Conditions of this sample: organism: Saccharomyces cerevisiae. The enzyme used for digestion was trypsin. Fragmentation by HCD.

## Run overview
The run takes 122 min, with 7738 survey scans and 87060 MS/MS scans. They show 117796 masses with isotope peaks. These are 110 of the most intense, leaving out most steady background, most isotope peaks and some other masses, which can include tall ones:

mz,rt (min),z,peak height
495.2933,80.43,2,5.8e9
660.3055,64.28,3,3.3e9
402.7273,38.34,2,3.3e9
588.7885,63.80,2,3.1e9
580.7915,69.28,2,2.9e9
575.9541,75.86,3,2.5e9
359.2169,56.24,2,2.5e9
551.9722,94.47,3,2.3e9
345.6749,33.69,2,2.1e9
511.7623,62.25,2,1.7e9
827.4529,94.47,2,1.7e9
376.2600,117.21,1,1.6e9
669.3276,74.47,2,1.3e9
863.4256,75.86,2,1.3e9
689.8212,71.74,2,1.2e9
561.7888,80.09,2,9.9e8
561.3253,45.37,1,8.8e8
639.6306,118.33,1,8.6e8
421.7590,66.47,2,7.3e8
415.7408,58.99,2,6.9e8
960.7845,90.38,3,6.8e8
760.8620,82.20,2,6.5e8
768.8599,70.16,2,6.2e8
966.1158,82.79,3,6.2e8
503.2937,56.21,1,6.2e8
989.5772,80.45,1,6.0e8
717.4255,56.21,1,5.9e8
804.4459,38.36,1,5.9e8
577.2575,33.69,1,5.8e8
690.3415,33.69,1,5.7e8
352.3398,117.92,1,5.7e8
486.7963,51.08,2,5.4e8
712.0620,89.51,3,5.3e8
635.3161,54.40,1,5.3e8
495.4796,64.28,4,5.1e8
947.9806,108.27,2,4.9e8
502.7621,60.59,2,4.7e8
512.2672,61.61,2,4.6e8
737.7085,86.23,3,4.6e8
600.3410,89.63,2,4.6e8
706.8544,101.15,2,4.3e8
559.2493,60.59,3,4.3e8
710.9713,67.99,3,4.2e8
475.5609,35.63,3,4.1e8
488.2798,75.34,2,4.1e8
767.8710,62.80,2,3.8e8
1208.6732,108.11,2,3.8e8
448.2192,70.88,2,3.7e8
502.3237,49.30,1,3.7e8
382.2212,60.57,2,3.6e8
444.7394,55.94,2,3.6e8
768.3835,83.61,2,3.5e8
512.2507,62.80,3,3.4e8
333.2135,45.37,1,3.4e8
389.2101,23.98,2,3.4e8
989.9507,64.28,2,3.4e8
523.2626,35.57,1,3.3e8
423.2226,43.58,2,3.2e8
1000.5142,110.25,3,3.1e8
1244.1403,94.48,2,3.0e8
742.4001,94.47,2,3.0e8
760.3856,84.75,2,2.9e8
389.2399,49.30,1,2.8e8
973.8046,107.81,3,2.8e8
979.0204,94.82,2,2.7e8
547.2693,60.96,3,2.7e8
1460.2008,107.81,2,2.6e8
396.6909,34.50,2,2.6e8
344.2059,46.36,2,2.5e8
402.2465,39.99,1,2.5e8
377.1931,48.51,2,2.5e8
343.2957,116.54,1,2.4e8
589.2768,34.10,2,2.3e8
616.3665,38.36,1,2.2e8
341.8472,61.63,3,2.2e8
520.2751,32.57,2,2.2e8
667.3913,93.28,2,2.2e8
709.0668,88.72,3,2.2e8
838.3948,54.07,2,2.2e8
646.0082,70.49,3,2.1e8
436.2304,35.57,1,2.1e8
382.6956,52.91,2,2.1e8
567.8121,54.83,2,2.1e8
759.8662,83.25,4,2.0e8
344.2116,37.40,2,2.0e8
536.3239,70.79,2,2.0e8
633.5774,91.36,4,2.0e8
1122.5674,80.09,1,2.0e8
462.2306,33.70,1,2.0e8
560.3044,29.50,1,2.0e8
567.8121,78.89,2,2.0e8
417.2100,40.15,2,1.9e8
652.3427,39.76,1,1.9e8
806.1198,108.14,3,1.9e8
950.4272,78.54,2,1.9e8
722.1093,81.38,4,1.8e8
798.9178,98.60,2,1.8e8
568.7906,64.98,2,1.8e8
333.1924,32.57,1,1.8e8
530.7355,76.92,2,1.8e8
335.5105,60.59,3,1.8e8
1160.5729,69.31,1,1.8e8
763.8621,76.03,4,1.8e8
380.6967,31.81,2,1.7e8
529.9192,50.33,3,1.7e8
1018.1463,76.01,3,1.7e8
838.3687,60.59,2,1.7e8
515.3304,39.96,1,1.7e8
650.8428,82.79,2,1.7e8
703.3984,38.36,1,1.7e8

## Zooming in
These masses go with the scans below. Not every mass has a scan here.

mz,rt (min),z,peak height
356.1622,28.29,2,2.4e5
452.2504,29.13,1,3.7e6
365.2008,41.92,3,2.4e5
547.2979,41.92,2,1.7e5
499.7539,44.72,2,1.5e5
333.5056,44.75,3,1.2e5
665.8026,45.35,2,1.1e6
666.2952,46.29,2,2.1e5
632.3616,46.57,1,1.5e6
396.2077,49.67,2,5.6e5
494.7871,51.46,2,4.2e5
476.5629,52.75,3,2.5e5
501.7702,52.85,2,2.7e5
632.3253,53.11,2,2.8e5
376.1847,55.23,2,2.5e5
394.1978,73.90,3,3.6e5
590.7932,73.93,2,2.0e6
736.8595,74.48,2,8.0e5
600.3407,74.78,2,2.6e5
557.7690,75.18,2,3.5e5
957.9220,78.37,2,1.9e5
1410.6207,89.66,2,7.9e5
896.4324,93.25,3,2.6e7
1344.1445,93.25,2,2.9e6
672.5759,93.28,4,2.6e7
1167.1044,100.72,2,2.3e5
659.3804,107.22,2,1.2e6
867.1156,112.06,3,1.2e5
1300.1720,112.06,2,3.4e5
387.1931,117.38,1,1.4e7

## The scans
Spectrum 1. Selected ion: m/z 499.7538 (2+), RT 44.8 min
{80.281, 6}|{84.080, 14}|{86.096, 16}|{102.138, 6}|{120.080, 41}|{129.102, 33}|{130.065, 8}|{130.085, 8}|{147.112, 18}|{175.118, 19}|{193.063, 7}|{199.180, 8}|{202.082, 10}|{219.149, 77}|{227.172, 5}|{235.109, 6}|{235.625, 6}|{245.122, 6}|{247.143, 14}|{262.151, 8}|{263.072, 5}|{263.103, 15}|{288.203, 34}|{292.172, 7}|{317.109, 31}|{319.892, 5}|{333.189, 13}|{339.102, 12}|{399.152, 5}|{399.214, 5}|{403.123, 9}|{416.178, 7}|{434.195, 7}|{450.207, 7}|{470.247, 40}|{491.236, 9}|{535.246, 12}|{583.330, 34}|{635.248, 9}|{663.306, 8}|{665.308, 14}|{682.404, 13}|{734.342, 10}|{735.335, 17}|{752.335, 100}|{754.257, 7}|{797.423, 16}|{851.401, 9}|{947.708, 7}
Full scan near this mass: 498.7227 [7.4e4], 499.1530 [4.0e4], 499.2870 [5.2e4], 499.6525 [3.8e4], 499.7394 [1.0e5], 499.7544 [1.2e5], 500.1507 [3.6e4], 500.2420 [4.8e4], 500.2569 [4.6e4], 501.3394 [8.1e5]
Proposed sequence: SNDVLHASR - 99%
Annotation:
imm(L/I): 86.096
y1: 175.118
b2: 202.082
y4(2+): 235.625
y2-NH3: 245.122
y2: 262.151
y5(2+): 292.172
b3: 317.109
y3: 333.189
b4-NH3: 399.152
y7(2+): 399.214
b4: 416.178
y4: 470.247
precursor-NH3(2+): 491.236
y5: 583.330
y6: 682.404
y7: 797.423

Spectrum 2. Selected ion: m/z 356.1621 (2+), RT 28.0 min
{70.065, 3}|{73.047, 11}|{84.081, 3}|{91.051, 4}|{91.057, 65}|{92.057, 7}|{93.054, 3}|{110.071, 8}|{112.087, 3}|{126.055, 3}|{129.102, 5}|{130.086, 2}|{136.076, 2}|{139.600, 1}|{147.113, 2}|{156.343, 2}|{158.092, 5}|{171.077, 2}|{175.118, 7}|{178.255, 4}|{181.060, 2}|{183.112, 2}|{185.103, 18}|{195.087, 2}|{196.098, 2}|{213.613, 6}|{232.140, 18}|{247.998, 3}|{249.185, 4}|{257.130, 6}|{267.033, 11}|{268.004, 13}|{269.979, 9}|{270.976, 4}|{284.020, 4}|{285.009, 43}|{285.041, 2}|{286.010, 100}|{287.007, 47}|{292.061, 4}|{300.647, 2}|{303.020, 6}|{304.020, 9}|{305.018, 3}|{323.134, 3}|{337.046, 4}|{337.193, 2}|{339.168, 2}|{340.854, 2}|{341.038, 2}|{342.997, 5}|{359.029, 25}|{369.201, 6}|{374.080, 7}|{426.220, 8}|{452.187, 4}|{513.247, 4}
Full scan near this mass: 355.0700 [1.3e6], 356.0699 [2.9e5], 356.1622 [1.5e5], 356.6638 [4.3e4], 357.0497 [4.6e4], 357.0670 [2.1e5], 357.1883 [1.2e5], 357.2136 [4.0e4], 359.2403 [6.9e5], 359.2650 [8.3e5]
Proposed sequence: (pyro)-QSSGHGR - 90%
Annotation:
imm(H): 110.071
imm(R-NH3): 112.087
y1-NH3: 158.092
a2: 171.077
y1: 175.118
b2-H2O: 181.060
y4(2+): 213.613
y2: 232.140
y5(2+): 257.130
y6(2+): 300.647
y3: 369.201
y4: 426.220
y5: 513.247

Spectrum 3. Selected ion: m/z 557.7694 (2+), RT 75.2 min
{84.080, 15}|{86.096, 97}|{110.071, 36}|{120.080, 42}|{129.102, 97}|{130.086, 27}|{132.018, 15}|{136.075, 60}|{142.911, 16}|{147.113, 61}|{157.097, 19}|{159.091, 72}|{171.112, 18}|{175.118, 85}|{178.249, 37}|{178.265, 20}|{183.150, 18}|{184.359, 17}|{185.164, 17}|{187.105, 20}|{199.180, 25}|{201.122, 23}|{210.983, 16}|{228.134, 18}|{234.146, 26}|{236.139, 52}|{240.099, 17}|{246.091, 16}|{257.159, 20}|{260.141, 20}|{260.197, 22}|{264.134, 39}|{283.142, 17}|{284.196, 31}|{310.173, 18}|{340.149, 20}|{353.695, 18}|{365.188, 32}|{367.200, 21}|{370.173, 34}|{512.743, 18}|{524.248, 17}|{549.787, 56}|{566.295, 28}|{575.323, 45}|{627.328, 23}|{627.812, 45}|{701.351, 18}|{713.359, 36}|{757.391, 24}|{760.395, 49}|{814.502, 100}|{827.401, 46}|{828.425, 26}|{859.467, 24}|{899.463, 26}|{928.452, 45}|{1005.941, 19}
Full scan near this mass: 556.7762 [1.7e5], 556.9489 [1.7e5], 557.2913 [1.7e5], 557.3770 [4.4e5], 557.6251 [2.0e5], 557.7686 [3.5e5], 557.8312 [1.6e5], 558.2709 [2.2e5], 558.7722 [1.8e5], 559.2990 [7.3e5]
Proposed sequence: WTNFAQGYK - 99%
Annotation:
imm(K-NH3): 84.080
imm(F): 120.080
y1-H2O: 129.102
y1-NH3: 130.086
imm(Y): 136.075
y1: 147.113
imm(W): 159.091
a2: 260.141
y2: 310.173
y3: 367.200
y5: 566.295
y6: 713.359
y7: 827.401
y8: 928.452

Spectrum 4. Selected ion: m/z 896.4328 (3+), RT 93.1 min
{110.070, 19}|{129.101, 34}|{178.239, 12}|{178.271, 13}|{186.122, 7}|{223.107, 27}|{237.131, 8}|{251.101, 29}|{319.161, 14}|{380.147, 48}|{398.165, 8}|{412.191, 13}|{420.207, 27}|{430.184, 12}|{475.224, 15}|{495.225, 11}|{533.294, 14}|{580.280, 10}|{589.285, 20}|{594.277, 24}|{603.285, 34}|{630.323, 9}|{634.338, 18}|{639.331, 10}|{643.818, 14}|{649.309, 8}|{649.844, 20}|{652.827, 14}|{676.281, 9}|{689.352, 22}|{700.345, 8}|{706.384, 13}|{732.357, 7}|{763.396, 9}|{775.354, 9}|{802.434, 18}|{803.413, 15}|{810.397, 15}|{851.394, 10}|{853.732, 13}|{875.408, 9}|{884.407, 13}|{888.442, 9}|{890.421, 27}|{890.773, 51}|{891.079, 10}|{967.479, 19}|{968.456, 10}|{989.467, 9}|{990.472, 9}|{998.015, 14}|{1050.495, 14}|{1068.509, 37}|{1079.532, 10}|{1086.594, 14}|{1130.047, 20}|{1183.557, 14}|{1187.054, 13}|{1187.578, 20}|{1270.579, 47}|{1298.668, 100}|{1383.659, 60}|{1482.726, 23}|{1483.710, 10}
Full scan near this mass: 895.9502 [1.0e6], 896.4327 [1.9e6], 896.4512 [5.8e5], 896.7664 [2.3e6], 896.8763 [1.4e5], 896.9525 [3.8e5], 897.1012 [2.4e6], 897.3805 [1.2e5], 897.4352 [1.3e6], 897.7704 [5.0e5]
Proposed sequence: EGKDTYVQFHVLSDTGFETLTGDK - 99%
Annotation:
imm(H): 110.070
y1-H2O: 129.101
internal GK: 186.122
y3: 319.161
internal DTY: 380.147
y4: 420.207
y5: 533.294
b10-H2O(2+): 594.277
b10(2+): 603.285
y6: 634.338
b11-H2O(2+): 643.818
b11(2+): 652.827
b6-H2O: 676.281
b12-H2O(2+): 700.345
y7: 763.396
b7-H2O: 775.354
b14(2+): 810.397
y16-NH3(2+): 875.408
precursor-H2O(3+): 890.421
precursor-NH3(3+): 890.773
y9: 967.479
b9-H2O: 1050.495
b9: 1068.509
y11: 1183.557
y21(2+): 1187.054
y12: 1270.579
y13: 1383.659
y14: 1482.726

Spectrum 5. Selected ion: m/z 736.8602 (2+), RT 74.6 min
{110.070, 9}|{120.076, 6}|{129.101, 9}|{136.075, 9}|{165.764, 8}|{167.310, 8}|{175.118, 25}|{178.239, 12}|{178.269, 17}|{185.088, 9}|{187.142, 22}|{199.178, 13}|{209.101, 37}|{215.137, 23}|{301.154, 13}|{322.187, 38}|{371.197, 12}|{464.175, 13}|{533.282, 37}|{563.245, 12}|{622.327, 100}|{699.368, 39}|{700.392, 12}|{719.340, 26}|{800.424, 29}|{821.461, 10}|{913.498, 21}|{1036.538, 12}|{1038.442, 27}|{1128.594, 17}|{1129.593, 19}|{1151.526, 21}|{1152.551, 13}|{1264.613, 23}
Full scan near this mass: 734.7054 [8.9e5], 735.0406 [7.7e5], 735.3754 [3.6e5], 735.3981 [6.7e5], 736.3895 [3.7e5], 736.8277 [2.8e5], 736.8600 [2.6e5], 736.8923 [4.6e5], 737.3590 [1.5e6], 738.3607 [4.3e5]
Proposed sequence: AHLLSDSTDPFNR - 90%
Annotation:
imm(H): 110.070
y1: 175.118
b2: 209.101
b3: 322.187
y4: 533.282
y9: 1038.442
y10: 1151.526
y11: 1264.613

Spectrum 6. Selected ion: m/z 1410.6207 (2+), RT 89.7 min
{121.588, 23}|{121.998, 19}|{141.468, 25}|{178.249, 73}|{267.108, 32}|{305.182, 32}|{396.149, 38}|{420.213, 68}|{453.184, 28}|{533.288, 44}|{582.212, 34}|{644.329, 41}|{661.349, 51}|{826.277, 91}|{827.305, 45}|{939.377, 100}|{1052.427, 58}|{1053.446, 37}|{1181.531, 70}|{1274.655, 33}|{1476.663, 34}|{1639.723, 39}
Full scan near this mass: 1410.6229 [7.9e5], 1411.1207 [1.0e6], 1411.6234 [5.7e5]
Proposed sequence: (ac)-SHEGEEDLLEYSDNEQEIQIDASK - 90%
Annotation:
b2: 267.108
y3: 305.182
b3: 396.149
y4: 420.213
y5: 533.288
b5: 582.212
y6-NH3: 644.329
y6: 661.349
b7: 826.277
b8: 939.377
y13: 1476.663
y14: 1639.723

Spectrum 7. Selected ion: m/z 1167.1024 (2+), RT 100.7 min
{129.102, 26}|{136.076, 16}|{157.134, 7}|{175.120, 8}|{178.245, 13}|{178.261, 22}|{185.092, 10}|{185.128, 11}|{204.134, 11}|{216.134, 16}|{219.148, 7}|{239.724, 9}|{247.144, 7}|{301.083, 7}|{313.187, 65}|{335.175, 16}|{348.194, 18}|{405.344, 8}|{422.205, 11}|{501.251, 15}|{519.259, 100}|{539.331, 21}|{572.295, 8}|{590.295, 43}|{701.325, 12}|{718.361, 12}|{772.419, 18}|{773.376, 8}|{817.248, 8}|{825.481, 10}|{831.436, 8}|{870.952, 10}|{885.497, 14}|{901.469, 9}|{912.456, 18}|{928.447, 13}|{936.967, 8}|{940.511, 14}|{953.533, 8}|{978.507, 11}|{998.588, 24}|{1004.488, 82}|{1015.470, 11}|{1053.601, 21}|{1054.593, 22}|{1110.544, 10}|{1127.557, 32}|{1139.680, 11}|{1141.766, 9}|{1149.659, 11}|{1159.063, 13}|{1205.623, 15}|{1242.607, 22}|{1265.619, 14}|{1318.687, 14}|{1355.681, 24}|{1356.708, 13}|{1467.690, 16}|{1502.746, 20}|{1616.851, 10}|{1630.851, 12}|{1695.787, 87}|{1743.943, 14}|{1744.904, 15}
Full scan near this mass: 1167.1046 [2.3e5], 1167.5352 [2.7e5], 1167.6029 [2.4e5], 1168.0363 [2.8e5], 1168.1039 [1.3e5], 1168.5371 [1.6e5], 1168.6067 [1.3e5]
Proposed sequence: AIYIDQSHSLNLFLQAPSMGK - 99%
Annotation:
y1-H2O: 129.102
imm(Y): 136.076
a2: 157.134
b2: 185.128
y2: 204.134
internal LQA: 313.187
y3: 335.175
b3: 348.194
y4: 422.205
y5-H2O: 501.251
y5: 519.259
y6-H2O: 572.295
y6: 590.295
y7-NH3: 701.325
y7: 718.361
b7-H2O: 773.376
y8: 831.436
y16-NH3(2+): 870.952
b8: 928.447
y17(2+): 936.967
y9: 978.507
b9: 1015.470
b10-H2O: 1110.544
y11: 1205.623
b11: 1242.607
b12: 1355.681
b13: 1502.746

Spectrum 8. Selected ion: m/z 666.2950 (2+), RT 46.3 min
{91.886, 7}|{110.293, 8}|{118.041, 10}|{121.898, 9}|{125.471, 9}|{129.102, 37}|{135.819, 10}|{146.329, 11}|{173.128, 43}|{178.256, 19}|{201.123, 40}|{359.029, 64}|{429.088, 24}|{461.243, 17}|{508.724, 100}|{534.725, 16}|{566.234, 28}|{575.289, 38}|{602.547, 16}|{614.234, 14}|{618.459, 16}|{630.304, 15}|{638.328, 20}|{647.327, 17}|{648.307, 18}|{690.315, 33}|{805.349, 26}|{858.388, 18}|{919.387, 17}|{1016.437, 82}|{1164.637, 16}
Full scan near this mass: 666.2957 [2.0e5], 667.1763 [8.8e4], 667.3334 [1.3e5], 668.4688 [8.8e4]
Proposed sequence: SLDPNDN(deam)NTANR - 90% or SLDPNDNN(deam)TANR - 10%
The peaks do not settle the modification site.
Annotation under the best match:
a2: 173.128
b2: 201.123
y4: 461.243
y9(2+): 508.724
y10(2+): 566.234
y5: 575.289
y6: 690.315
y7: 805.349
y8: 919.387
y9: 1016.437

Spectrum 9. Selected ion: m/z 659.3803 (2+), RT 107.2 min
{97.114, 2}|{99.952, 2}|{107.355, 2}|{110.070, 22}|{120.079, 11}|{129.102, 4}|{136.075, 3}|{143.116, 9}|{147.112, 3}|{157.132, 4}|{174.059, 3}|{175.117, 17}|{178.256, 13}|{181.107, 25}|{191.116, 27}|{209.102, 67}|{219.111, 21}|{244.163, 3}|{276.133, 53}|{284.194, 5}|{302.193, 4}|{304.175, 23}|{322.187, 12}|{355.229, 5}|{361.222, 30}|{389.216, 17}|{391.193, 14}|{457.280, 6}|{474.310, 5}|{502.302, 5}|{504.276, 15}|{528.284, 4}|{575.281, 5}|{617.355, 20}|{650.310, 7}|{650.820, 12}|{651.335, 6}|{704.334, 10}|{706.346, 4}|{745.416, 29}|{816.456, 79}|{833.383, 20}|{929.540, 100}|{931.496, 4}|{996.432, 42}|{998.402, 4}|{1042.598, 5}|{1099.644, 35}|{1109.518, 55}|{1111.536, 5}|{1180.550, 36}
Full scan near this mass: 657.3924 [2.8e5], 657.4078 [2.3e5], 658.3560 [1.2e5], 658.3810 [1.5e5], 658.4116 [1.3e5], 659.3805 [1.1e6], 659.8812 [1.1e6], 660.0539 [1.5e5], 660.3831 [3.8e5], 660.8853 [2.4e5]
Proposed sequence: AFGILAQLITDR - 99%
Annotation:
imm(F): 120.079
y1: 175.117
a2: 191.116
b2: 219.111
b3: 276.133
internal GIL: 284.194
a4: 361.222
b4: 389.216
y3: 391.193
b5: 502.302
y4: 504.276
y5: 617.355
y6: 745.416
y7: 816.456
y8: 929.540
y10: 1099.644

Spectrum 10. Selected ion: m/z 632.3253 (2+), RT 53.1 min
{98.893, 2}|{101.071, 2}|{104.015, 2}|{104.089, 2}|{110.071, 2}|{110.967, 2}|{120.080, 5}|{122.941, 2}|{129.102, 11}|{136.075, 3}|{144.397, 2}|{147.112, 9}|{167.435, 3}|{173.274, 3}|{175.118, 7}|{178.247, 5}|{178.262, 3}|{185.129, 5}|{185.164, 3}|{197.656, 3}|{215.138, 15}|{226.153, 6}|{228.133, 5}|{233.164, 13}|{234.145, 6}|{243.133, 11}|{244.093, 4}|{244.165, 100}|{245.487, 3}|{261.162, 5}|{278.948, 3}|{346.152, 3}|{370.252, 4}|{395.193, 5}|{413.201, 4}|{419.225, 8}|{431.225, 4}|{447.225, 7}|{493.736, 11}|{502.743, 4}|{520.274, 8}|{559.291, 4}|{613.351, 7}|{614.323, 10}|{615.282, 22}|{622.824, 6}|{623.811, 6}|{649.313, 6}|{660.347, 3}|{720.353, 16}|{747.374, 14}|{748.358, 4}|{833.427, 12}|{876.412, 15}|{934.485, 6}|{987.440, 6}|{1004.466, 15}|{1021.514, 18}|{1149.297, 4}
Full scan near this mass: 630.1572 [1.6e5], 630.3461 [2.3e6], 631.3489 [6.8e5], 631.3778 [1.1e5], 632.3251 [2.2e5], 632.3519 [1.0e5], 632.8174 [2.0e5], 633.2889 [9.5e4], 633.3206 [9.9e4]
Proposed sequence: LESTIAETQGSK - 99%
Annotation:
imm(Q): 101.071
y1-H2O: 129.102
y1: 147.112
a2: 215.138
y2: 234.145
b2: 243.133
b4-H2O: 413.201
y4: 419.225
y10-NH3(2+): 502.743
y5: 520.274
precursor-NH3(2+): 623.811
y6: 649.313
y7: 720.353
y8: 833.427
y9: 934.485
y10: 1021.514

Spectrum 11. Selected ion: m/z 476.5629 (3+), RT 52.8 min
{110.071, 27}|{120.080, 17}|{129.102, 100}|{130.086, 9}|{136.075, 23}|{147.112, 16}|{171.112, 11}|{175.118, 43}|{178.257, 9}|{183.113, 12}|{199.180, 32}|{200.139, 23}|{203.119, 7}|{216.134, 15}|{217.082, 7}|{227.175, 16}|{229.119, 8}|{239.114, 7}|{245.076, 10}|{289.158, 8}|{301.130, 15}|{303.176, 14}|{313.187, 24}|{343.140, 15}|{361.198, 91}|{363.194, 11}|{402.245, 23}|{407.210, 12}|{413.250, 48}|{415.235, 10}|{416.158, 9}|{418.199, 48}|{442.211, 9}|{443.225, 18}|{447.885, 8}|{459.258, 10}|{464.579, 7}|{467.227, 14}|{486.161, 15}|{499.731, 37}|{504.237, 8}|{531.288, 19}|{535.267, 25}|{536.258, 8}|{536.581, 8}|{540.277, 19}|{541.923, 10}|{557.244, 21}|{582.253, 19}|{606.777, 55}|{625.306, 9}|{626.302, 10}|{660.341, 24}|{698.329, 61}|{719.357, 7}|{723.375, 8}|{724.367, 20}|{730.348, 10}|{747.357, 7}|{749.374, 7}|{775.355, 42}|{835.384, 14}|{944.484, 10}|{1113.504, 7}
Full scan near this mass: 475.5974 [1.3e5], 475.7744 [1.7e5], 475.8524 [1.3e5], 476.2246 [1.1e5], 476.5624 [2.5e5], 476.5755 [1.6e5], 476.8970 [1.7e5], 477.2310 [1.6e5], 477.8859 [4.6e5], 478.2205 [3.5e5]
Proposed sequence: SKVDYHYQTMR - 99%
Annotation:
imm(H): 110.071
imm(Y): 136.075
y1: 175.118
b2: 216.134
y3: 407.210
internal DYH: 416.158
y6(2+): 418.199
y7(2+): 499.731
y4: 535.267
y8(2+): 557.244
y9(2+): 606.777
y5: 698.329
b6: 730.348
y6: 835.384

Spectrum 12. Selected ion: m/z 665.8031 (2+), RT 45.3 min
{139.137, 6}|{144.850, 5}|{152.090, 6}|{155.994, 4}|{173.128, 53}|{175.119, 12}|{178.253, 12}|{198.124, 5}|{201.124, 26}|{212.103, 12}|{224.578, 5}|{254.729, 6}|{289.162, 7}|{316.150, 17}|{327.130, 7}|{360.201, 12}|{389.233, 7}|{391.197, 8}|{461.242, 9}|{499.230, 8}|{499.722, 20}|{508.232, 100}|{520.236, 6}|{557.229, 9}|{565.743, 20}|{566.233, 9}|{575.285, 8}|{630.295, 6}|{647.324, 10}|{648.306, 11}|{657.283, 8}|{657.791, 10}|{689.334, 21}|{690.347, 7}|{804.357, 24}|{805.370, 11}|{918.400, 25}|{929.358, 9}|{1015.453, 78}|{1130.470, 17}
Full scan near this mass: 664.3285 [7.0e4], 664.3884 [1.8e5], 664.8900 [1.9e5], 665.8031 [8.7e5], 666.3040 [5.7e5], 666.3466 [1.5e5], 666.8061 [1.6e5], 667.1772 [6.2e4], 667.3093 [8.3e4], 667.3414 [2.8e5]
Against scan 8, this peptide measures about 0.98 Da lighter. Shared peaks include scan 8's b2, y4 and y5. Moved by the same mass, divided by the ion's charge: that scan's y6 to 689.334, y7 to 804.357, y8 to 918.400, y9 to 1015.453, y9(2+) to 508.232.
Proposed sequence: SLDPNDNNTANR - 99%
Annotation:
a2: 173.128
y1: 175.119
b2: 201.124
internal PN: 212.103
y2: 289.162
b3: 316.150
internal DPN: 327.130
y3: 360.201
y4: 461.242
y9-H2O(2+): 499.230
y9-NH3(2+): 499.722
y9(2+): 508.232
y10-NH3(2+): 557.229
y10(2+): 565.743
y5: 575.285
precursor-NH3(2+): 657.283
precursor-NH3(2+) iso1: 657.791
y6: 689.334
y7: 804.357
y8: 918.400
y9: 1015.453
y10: 1130.470

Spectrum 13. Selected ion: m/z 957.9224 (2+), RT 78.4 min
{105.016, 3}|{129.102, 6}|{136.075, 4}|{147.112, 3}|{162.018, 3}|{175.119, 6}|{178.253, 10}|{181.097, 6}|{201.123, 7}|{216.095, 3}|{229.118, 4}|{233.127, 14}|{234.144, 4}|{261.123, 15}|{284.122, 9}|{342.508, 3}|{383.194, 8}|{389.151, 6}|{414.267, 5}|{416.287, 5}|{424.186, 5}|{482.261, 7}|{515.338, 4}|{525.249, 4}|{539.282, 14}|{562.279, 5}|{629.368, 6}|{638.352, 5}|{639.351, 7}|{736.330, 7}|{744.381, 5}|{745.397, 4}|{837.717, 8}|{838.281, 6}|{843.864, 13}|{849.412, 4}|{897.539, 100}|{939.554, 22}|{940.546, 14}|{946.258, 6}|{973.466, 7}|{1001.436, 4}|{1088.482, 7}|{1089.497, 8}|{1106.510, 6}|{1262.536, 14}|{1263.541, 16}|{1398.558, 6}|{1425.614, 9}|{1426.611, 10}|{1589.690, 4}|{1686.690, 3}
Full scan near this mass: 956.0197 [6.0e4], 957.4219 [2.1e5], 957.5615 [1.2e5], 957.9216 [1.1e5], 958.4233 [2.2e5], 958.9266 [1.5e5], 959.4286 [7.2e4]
Proposed sequence: EVPYYC[+71.0371]DNDDNNIIR at M+1 - 90%
Annotation:
imm(Y): 136.075
y1: 175.119
a2: 201.123
b2: 229.118
y4: 515.338
y5: 629.368
y8: 973.466
y9: 1088.482
y10: 1262.536
y10 iso1: 1263.541
y11: 1425.614
y11 iso1: 1426.611

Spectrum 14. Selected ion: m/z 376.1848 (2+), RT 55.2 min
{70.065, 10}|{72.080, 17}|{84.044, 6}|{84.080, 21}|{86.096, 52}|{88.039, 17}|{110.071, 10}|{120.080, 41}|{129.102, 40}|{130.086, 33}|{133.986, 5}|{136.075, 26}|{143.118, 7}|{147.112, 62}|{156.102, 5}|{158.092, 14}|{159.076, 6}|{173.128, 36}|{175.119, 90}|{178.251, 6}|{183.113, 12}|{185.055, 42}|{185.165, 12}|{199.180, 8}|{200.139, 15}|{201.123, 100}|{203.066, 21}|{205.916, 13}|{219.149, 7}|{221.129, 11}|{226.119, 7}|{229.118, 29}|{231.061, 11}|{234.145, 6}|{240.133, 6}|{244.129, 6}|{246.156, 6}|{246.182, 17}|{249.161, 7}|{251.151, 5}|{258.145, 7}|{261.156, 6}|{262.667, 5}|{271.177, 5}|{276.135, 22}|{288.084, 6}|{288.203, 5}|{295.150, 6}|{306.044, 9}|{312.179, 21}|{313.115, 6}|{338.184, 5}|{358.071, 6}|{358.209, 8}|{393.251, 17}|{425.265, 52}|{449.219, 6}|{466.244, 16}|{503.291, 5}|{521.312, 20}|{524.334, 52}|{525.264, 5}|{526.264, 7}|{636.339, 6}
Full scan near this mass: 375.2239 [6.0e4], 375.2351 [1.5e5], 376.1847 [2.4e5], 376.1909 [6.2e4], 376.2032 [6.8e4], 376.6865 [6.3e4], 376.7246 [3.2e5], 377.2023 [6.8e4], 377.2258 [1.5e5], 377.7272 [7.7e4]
Proposed sequence: DDGAFVK - 99%
Annotation:
imm(V): 72.080
imm(K-NH3): 84.080
a1: 88.039
imm(F): 120.080
y1-H2O: 129.102
y1-NH3: 130.086
y1: 147.112
a2: 203.066
b2: 231.061
y2: 246.182
y5(2+): 261.156
internal GAF: 276.135
b3: 288.084
y3: 393.251
y5: 521.312
y6: 636.339

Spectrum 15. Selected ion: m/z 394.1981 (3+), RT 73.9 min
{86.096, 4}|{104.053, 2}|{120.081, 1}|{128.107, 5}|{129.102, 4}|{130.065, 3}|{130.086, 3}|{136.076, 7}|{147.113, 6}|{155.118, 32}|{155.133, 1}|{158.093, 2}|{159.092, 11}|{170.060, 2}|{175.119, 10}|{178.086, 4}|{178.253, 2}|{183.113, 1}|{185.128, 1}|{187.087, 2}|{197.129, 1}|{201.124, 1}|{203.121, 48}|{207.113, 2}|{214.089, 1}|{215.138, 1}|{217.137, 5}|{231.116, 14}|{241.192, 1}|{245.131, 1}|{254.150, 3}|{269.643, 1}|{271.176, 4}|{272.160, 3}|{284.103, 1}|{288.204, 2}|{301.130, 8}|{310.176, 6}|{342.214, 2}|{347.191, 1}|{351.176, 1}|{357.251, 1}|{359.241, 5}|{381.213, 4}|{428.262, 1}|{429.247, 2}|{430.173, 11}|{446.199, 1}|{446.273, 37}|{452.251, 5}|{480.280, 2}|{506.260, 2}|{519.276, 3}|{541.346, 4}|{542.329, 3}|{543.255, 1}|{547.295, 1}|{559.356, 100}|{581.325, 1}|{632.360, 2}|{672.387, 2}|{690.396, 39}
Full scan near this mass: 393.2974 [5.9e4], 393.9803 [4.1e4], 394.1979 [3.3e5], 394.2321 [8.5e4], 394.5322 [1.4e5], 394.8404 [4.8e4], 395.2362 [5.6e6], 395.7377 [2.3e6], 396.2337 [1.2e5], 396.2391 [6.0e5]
Proposed sequence: YHEIWAAYK - 99%
Annotation:
imm(L/I): 86.096
y1-H2O: 129.102
y1-NH3: 130.086
imm(Y): 136.076
y1: 147.113
imm(W): 159.092
b2: 301.130
y2: 310.176
y3: 381.213
b3: 430.173
y4: 452.251
b4: 543.255

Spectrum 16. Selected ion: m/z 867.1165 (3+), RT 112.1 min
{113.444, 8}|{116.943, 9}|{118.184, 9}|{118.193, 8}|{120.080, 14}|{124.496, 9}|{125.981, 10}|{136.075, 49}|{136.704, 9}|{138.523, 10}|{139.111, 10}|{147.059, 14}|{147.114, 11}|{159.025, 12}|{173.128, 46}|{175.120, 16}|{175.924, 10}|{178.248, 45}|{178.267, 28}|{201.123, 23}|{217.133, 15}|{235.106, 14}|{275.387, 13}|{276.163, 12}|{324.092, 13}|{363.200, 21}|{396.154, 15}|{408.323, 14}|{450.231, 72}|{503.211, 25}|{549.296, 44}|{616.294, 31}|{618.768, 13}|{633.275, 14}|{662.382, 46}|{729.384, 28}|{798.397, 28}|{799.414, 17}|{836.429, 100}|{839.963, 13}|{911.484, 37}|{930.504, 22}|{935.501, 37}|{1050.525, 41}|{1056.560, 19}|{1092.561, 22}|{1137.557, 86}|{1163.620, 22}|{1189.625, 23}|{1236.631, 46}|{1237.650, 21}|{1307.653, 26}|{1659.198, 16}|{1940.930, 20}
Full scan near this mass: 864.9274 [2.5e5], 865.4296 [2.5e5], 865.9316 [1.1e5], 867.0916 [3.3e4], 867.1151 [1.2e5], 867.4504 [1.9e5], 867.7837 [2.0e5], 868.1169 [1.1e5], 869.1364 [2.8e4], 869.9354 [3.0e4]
Proposed sequence: SIPFEELISLYAVSDVC[+71.0371]LVSSTR - 90%
Annotation:
imm(F): 120.080
imm(Y): 136.075
a2: 173.128
y1: 175.120
b2: 201.123
internal YA: 235.106
y2: 276.163
y3: 363.200
y4: 450.231
internal PFEE: 503.211
y5: 549.296
internal PFEEL: 616.294
y6: 662.382
internal PFEELI: 729.384
b7-H2O: 798.397
y7: 836.429
b8-H2O: 911.484
y8: 935.501
y9: 1050.525
y10: 1137.557
y11: 1236.631
y12: 1307.653

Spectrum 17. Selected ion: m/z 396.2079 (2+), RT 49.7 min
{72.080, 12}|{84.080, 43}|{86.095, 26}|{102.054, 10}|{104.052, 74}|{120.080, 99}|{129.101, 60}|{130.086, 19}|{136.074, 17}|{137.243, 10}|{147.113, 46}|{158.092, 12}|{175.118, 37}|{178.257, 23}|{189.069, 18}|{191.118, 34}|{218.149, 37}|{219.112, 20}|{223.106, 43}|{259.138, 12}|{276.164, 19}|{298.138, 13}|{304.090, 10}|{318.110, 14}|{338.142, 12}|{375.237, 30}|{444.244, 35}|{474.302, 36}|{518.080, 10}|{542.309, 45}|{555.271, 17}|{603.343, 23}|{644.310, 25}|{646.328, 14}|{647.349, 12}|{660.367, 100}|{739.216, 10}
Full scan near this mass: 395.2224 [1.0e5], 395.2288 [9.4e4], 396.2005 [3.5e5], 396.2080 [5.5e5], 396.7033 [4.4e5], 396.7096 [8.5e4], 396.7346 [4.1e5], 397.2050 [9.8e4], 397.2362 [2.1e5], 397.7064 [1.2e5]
Proposed sequence: MGEVVTR - 99%
Annotation:
imm(V): 72.080
imm(E): 102.054
imm(M): 104.052
y1-NH3: 158.092
y1: 175.118
b2: 189.069
y2-NH3: 259.138
y2: 276.164
b3: 318.110
y3: 375.237
y4: 474.302
y5: 603.343
y6: 660.367

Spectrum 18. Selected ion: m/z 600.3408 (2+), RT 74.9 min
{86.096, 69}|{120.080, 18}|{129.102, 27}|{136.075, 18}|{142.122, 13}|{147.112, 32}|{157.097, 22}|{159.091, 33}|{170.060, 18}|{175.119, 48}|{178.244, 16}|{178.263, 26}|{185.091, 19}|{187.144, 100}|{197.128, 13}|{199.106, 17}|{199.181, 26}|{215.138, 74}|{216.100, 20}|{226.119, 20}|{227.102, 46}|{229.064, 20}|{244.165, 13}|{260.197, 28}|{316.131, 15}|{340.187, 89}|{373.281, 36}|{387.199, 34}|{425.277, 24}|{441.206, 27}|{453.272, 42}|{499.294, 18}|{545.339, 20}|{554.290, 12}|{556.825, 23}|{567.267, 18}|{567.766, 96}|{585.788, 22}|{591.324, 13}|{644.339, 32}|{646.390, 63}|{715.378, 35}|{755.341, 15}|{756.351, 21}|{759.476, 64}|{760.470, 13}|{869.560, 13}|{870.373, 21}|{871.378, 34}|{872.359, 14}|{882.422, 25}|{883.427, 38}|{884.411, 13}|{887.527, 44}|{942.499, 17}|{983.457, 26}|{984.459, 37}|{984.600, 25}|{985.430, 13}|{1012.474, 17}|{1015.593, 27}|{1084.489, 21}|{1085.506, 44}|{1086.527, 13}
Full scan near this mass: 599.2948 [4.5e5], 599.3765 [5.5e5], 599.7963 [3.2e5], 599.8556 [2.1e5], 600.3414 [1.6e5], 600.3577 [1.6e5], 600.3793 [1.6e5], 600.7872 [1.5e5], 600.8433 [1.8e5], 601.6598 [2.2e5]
Proposed sequence: SPQQITGSLIR - 99%
Annotation:
imm(L/I): 86.096
a2: 157.097
y1: 175.119
b2: 185.091
b4: 441.206
y9-H2O(2+): 499.294
y5: 545.339
b5: 554.290
y10(2+): 556.825
precursor-H2O(2+): 591.324
y6: 646.390
y7: 759.476
y8: 887.527
y9: 1015.593

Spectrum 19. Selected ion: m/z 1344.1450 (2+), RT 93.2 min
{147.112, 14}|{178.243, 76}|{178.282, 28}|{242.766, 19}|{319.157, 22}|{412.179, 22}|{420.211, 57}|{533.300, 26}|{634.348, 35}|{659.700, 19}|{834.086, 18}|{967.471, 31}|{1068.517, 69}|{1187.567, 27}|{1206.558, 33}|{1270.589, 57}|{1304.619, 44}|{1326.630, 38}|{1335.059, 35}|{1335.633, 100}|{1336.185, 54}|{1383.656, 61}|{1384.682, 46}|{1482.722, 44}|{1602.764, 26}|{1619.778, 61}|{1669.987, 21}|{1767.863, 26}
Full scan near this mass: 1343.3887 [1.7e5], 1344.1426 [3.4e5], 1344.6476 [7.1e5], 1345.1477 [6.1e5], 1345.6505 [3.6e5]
Same neutral mass as scan 4, at another charge and at about the same time. Shared peaks include scan 4's y3, y4, y5, y6, y9, y12, y13 and y14.
Proposed sequence: EGKDTYVQFHVLSDTGFETLTGDK - 90%
Annotation:
y1: 147.112
y3: 319.157
b4-H2O: 412.179
y4: 420.211
y5: 533.300
y6: 634.348
y9: 967.471
b9: 1068.517
b10-H2O: 1187.567
y12: 1270.589
b11: 1304.619
precursor-NH3(2+): 1335.633
y13: 1383.656
y14: 1482.722
b14-NH3: 1602.764
b14: 1619.778

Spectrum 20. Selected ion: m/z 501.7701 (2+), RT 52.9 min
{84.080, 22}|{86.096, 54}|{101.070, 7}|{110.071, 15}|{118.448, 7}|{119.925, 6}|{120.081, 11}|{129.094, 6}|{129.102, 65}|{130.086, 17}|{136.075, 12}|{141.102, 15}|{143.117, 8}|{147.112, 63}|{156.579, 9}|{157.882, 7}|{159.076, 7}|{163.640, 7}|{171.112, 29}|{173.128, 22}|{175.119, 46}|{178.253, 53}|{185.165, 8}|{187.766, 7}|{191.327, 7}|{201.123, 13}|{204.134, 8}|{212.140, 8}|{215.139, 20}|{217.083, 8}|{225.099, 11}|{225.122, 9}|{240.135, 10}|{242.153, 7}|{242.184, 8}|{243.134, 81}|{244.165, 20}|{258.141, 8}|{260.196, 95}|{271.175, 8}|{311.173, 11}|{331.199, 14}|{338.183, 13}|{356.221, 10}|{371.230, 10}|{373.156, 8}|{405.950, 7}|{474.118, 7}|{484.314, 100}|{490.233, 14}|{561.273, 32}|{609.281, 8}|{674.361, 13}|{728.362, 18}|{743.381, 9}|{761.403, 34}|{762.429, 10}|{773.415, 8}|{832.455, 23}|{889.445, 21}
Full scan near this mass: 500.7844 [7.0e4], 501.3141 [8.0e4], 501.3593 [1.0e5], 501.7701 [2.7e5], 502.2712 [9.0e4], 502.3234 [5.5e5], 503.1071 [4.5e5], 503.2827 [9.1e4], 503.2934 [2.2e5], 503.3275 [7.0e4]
Proposed sequence: LGASLANSNR - 99%
Annotation:
imm(L/I): 86.096
a2: 143.117
b2: 171.112
y1: 175.119
b3: 242.153
b4-H2O: 311.173
y4: 490.233
y5: 561.273
y6: 674.361
y7-H2O: 743.381
y7: 761.403
y9: 889.445

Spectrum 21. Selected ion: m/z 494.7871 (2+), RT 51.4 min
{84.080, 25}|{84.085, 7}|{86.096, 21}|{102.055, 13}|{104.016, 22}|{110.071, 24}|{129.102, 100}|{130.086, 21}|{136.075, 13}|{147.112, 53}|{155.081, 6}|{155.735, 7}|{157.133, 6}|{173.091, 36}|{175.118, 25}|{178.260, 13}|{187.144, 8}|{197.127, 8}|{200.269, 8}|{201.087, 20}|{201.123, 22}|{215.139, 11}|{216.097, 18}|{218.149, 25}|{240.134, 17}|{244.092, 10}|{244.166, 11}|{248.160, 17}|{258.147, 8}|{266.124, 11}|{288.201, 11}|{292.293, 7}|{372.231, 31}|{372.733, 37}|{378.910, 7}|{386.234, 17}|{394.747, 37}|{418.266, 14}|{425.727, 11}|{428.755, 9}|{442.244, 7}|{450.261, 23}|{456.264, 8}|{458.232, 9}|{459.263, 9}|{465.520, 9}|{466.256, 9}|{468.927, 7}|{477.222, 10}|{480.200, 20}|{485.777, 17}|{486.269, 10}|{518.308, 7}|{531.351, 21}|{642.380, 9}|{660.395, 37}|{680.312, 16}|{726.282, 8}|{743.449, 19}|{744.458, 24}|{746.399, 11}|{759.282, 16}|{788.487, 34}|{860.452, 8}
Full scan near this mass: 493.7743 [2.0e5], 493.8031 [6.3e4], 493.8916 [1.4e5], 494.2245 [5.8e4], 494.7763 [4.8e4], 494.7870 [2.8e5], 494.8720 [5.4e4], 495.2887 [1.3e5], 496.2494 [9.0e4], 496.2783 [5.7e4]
Proposed sequence: AEKELSLAK - 99%
Annotation:
imm(K-NH3): 84.080
imm(L/I): 86.096
imm(E): 102.055
y1-H2O: 129.102
y1-NH3: 130.086
y1: 147.112
a2: 173.091
b2: 201.087
y2-NH3: 201.123
y2: 218.149
y7-NH3(2+): 386.234
y7(2+): 394.747
y4: 418.266
y8-H2O(2+): 450.261
y8(2+): 459.263
precursor-H2O(2+): 485.777
precursor-NH3(2+): 486.269
y5: 531.351
y6-H2O: 642.380
y6: 660.395
y7: 788.487

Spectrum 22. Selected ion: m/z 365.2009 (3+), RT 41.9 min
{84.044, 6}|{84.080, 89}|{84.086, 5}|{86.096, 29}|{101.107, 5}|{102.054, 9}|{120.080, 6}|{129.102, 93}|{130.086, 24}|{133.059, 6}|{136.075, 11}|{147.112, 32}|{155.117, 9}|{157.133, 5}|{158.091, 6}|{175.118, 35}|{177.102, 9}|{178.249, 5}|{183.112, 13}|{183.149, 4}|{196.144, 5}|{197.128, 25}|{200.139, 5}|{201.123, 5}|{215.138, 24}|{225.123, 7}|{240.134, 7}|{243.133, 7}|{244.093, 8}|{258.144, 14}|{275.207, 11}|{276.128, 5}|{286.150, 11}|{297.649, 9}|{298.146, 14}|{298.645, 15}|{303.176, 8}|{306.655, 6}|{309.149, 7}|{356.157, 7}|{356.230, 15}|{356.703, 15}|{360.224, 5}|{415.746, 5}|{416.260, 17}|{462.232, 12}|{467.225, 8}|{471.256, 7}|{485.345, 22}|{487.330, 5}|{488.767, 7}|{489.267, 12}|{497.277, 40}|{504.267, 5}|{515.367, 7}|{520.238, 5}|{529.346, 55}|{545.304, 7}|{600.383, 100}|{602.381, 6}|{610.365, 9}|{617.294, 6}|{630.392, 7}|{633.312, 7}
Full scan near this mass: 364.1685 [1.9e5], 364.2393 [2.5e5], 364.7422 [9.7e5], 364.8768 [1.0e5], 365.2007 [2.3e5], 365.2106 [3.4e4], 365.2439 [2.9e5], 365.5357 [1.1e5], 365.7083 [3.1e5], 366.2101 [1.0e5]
Proposed sequence: KGFKEEVEK - 90%
Annotation:
imm(E-H2O): 84.044
imm(K-NH3): 84.080
a1: 101.107
imm(E): 102.054
imm(F): 120.080
y1-H2O: 129.102
y1-NH3: 130.086
y1: 147.112
b3-H2O(2+): 158.091
y2-H2O: 258.144
y4: 504.267
y5: 633.312

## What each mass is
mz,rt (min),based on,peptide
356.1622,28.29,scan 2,(pyro)-QSSGHGR
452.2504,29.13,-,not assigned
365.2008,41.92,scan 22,KGFKEEVEK
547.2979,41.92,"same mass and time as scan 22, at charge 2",KGFKEEVEK
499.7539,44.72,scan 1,SNDVLHASR
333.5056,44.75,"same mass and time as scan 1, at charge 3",SNDVLHASR
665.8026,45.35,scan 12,SLDPNDNNTANR
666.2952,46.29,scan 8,SLDPNDN(deam)NTANR (site uncertain)
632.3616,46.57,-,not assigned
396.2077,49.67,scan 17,MGEVVTR
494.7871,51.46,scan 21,AEKELSLAK
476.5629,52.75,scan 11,SKVDYHYQTMR
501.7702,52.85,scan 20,LGASLANSNR
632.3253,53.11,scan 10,LESTIAETQGSK
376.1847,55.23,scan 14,DDGAFVK
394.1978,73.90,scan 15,YHEIWAAYK
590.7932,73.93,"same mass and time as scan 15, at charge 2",YHEIWAAYK
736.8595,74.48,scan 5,AHLLSDSTDPFNR
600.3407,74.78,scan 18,SPQQITGSLIR
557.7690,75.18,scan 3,WTNFAQGYK
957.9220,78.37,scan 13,EVPYYC[+71.0371]DNDDNNIIR at M+1
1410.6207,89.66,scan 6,(ac)-SHEGEEDLLEYSDNEQEIQIDASK
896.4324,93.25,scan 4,EGKDTYVQFHVLSDTGFETLTGDK
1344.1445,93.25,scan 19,EGKDTYVQFHVLSDTGFETLTGDK
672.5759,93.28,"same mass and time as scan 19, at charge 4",EGKDTYVQFHVLSDTGFETLTGDK
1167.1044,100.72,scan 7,AIYIDQSHSLNLFLQAPSMGK
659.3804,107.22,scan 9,AFGILAQLITDR
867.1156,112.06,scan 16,SIPFEELISLYAVSDVC[+71.0371]LVSSTR
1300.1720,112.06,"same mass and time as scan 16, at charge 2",SIPFEELISLYAVSDVC[+71.0371]LVSSTR
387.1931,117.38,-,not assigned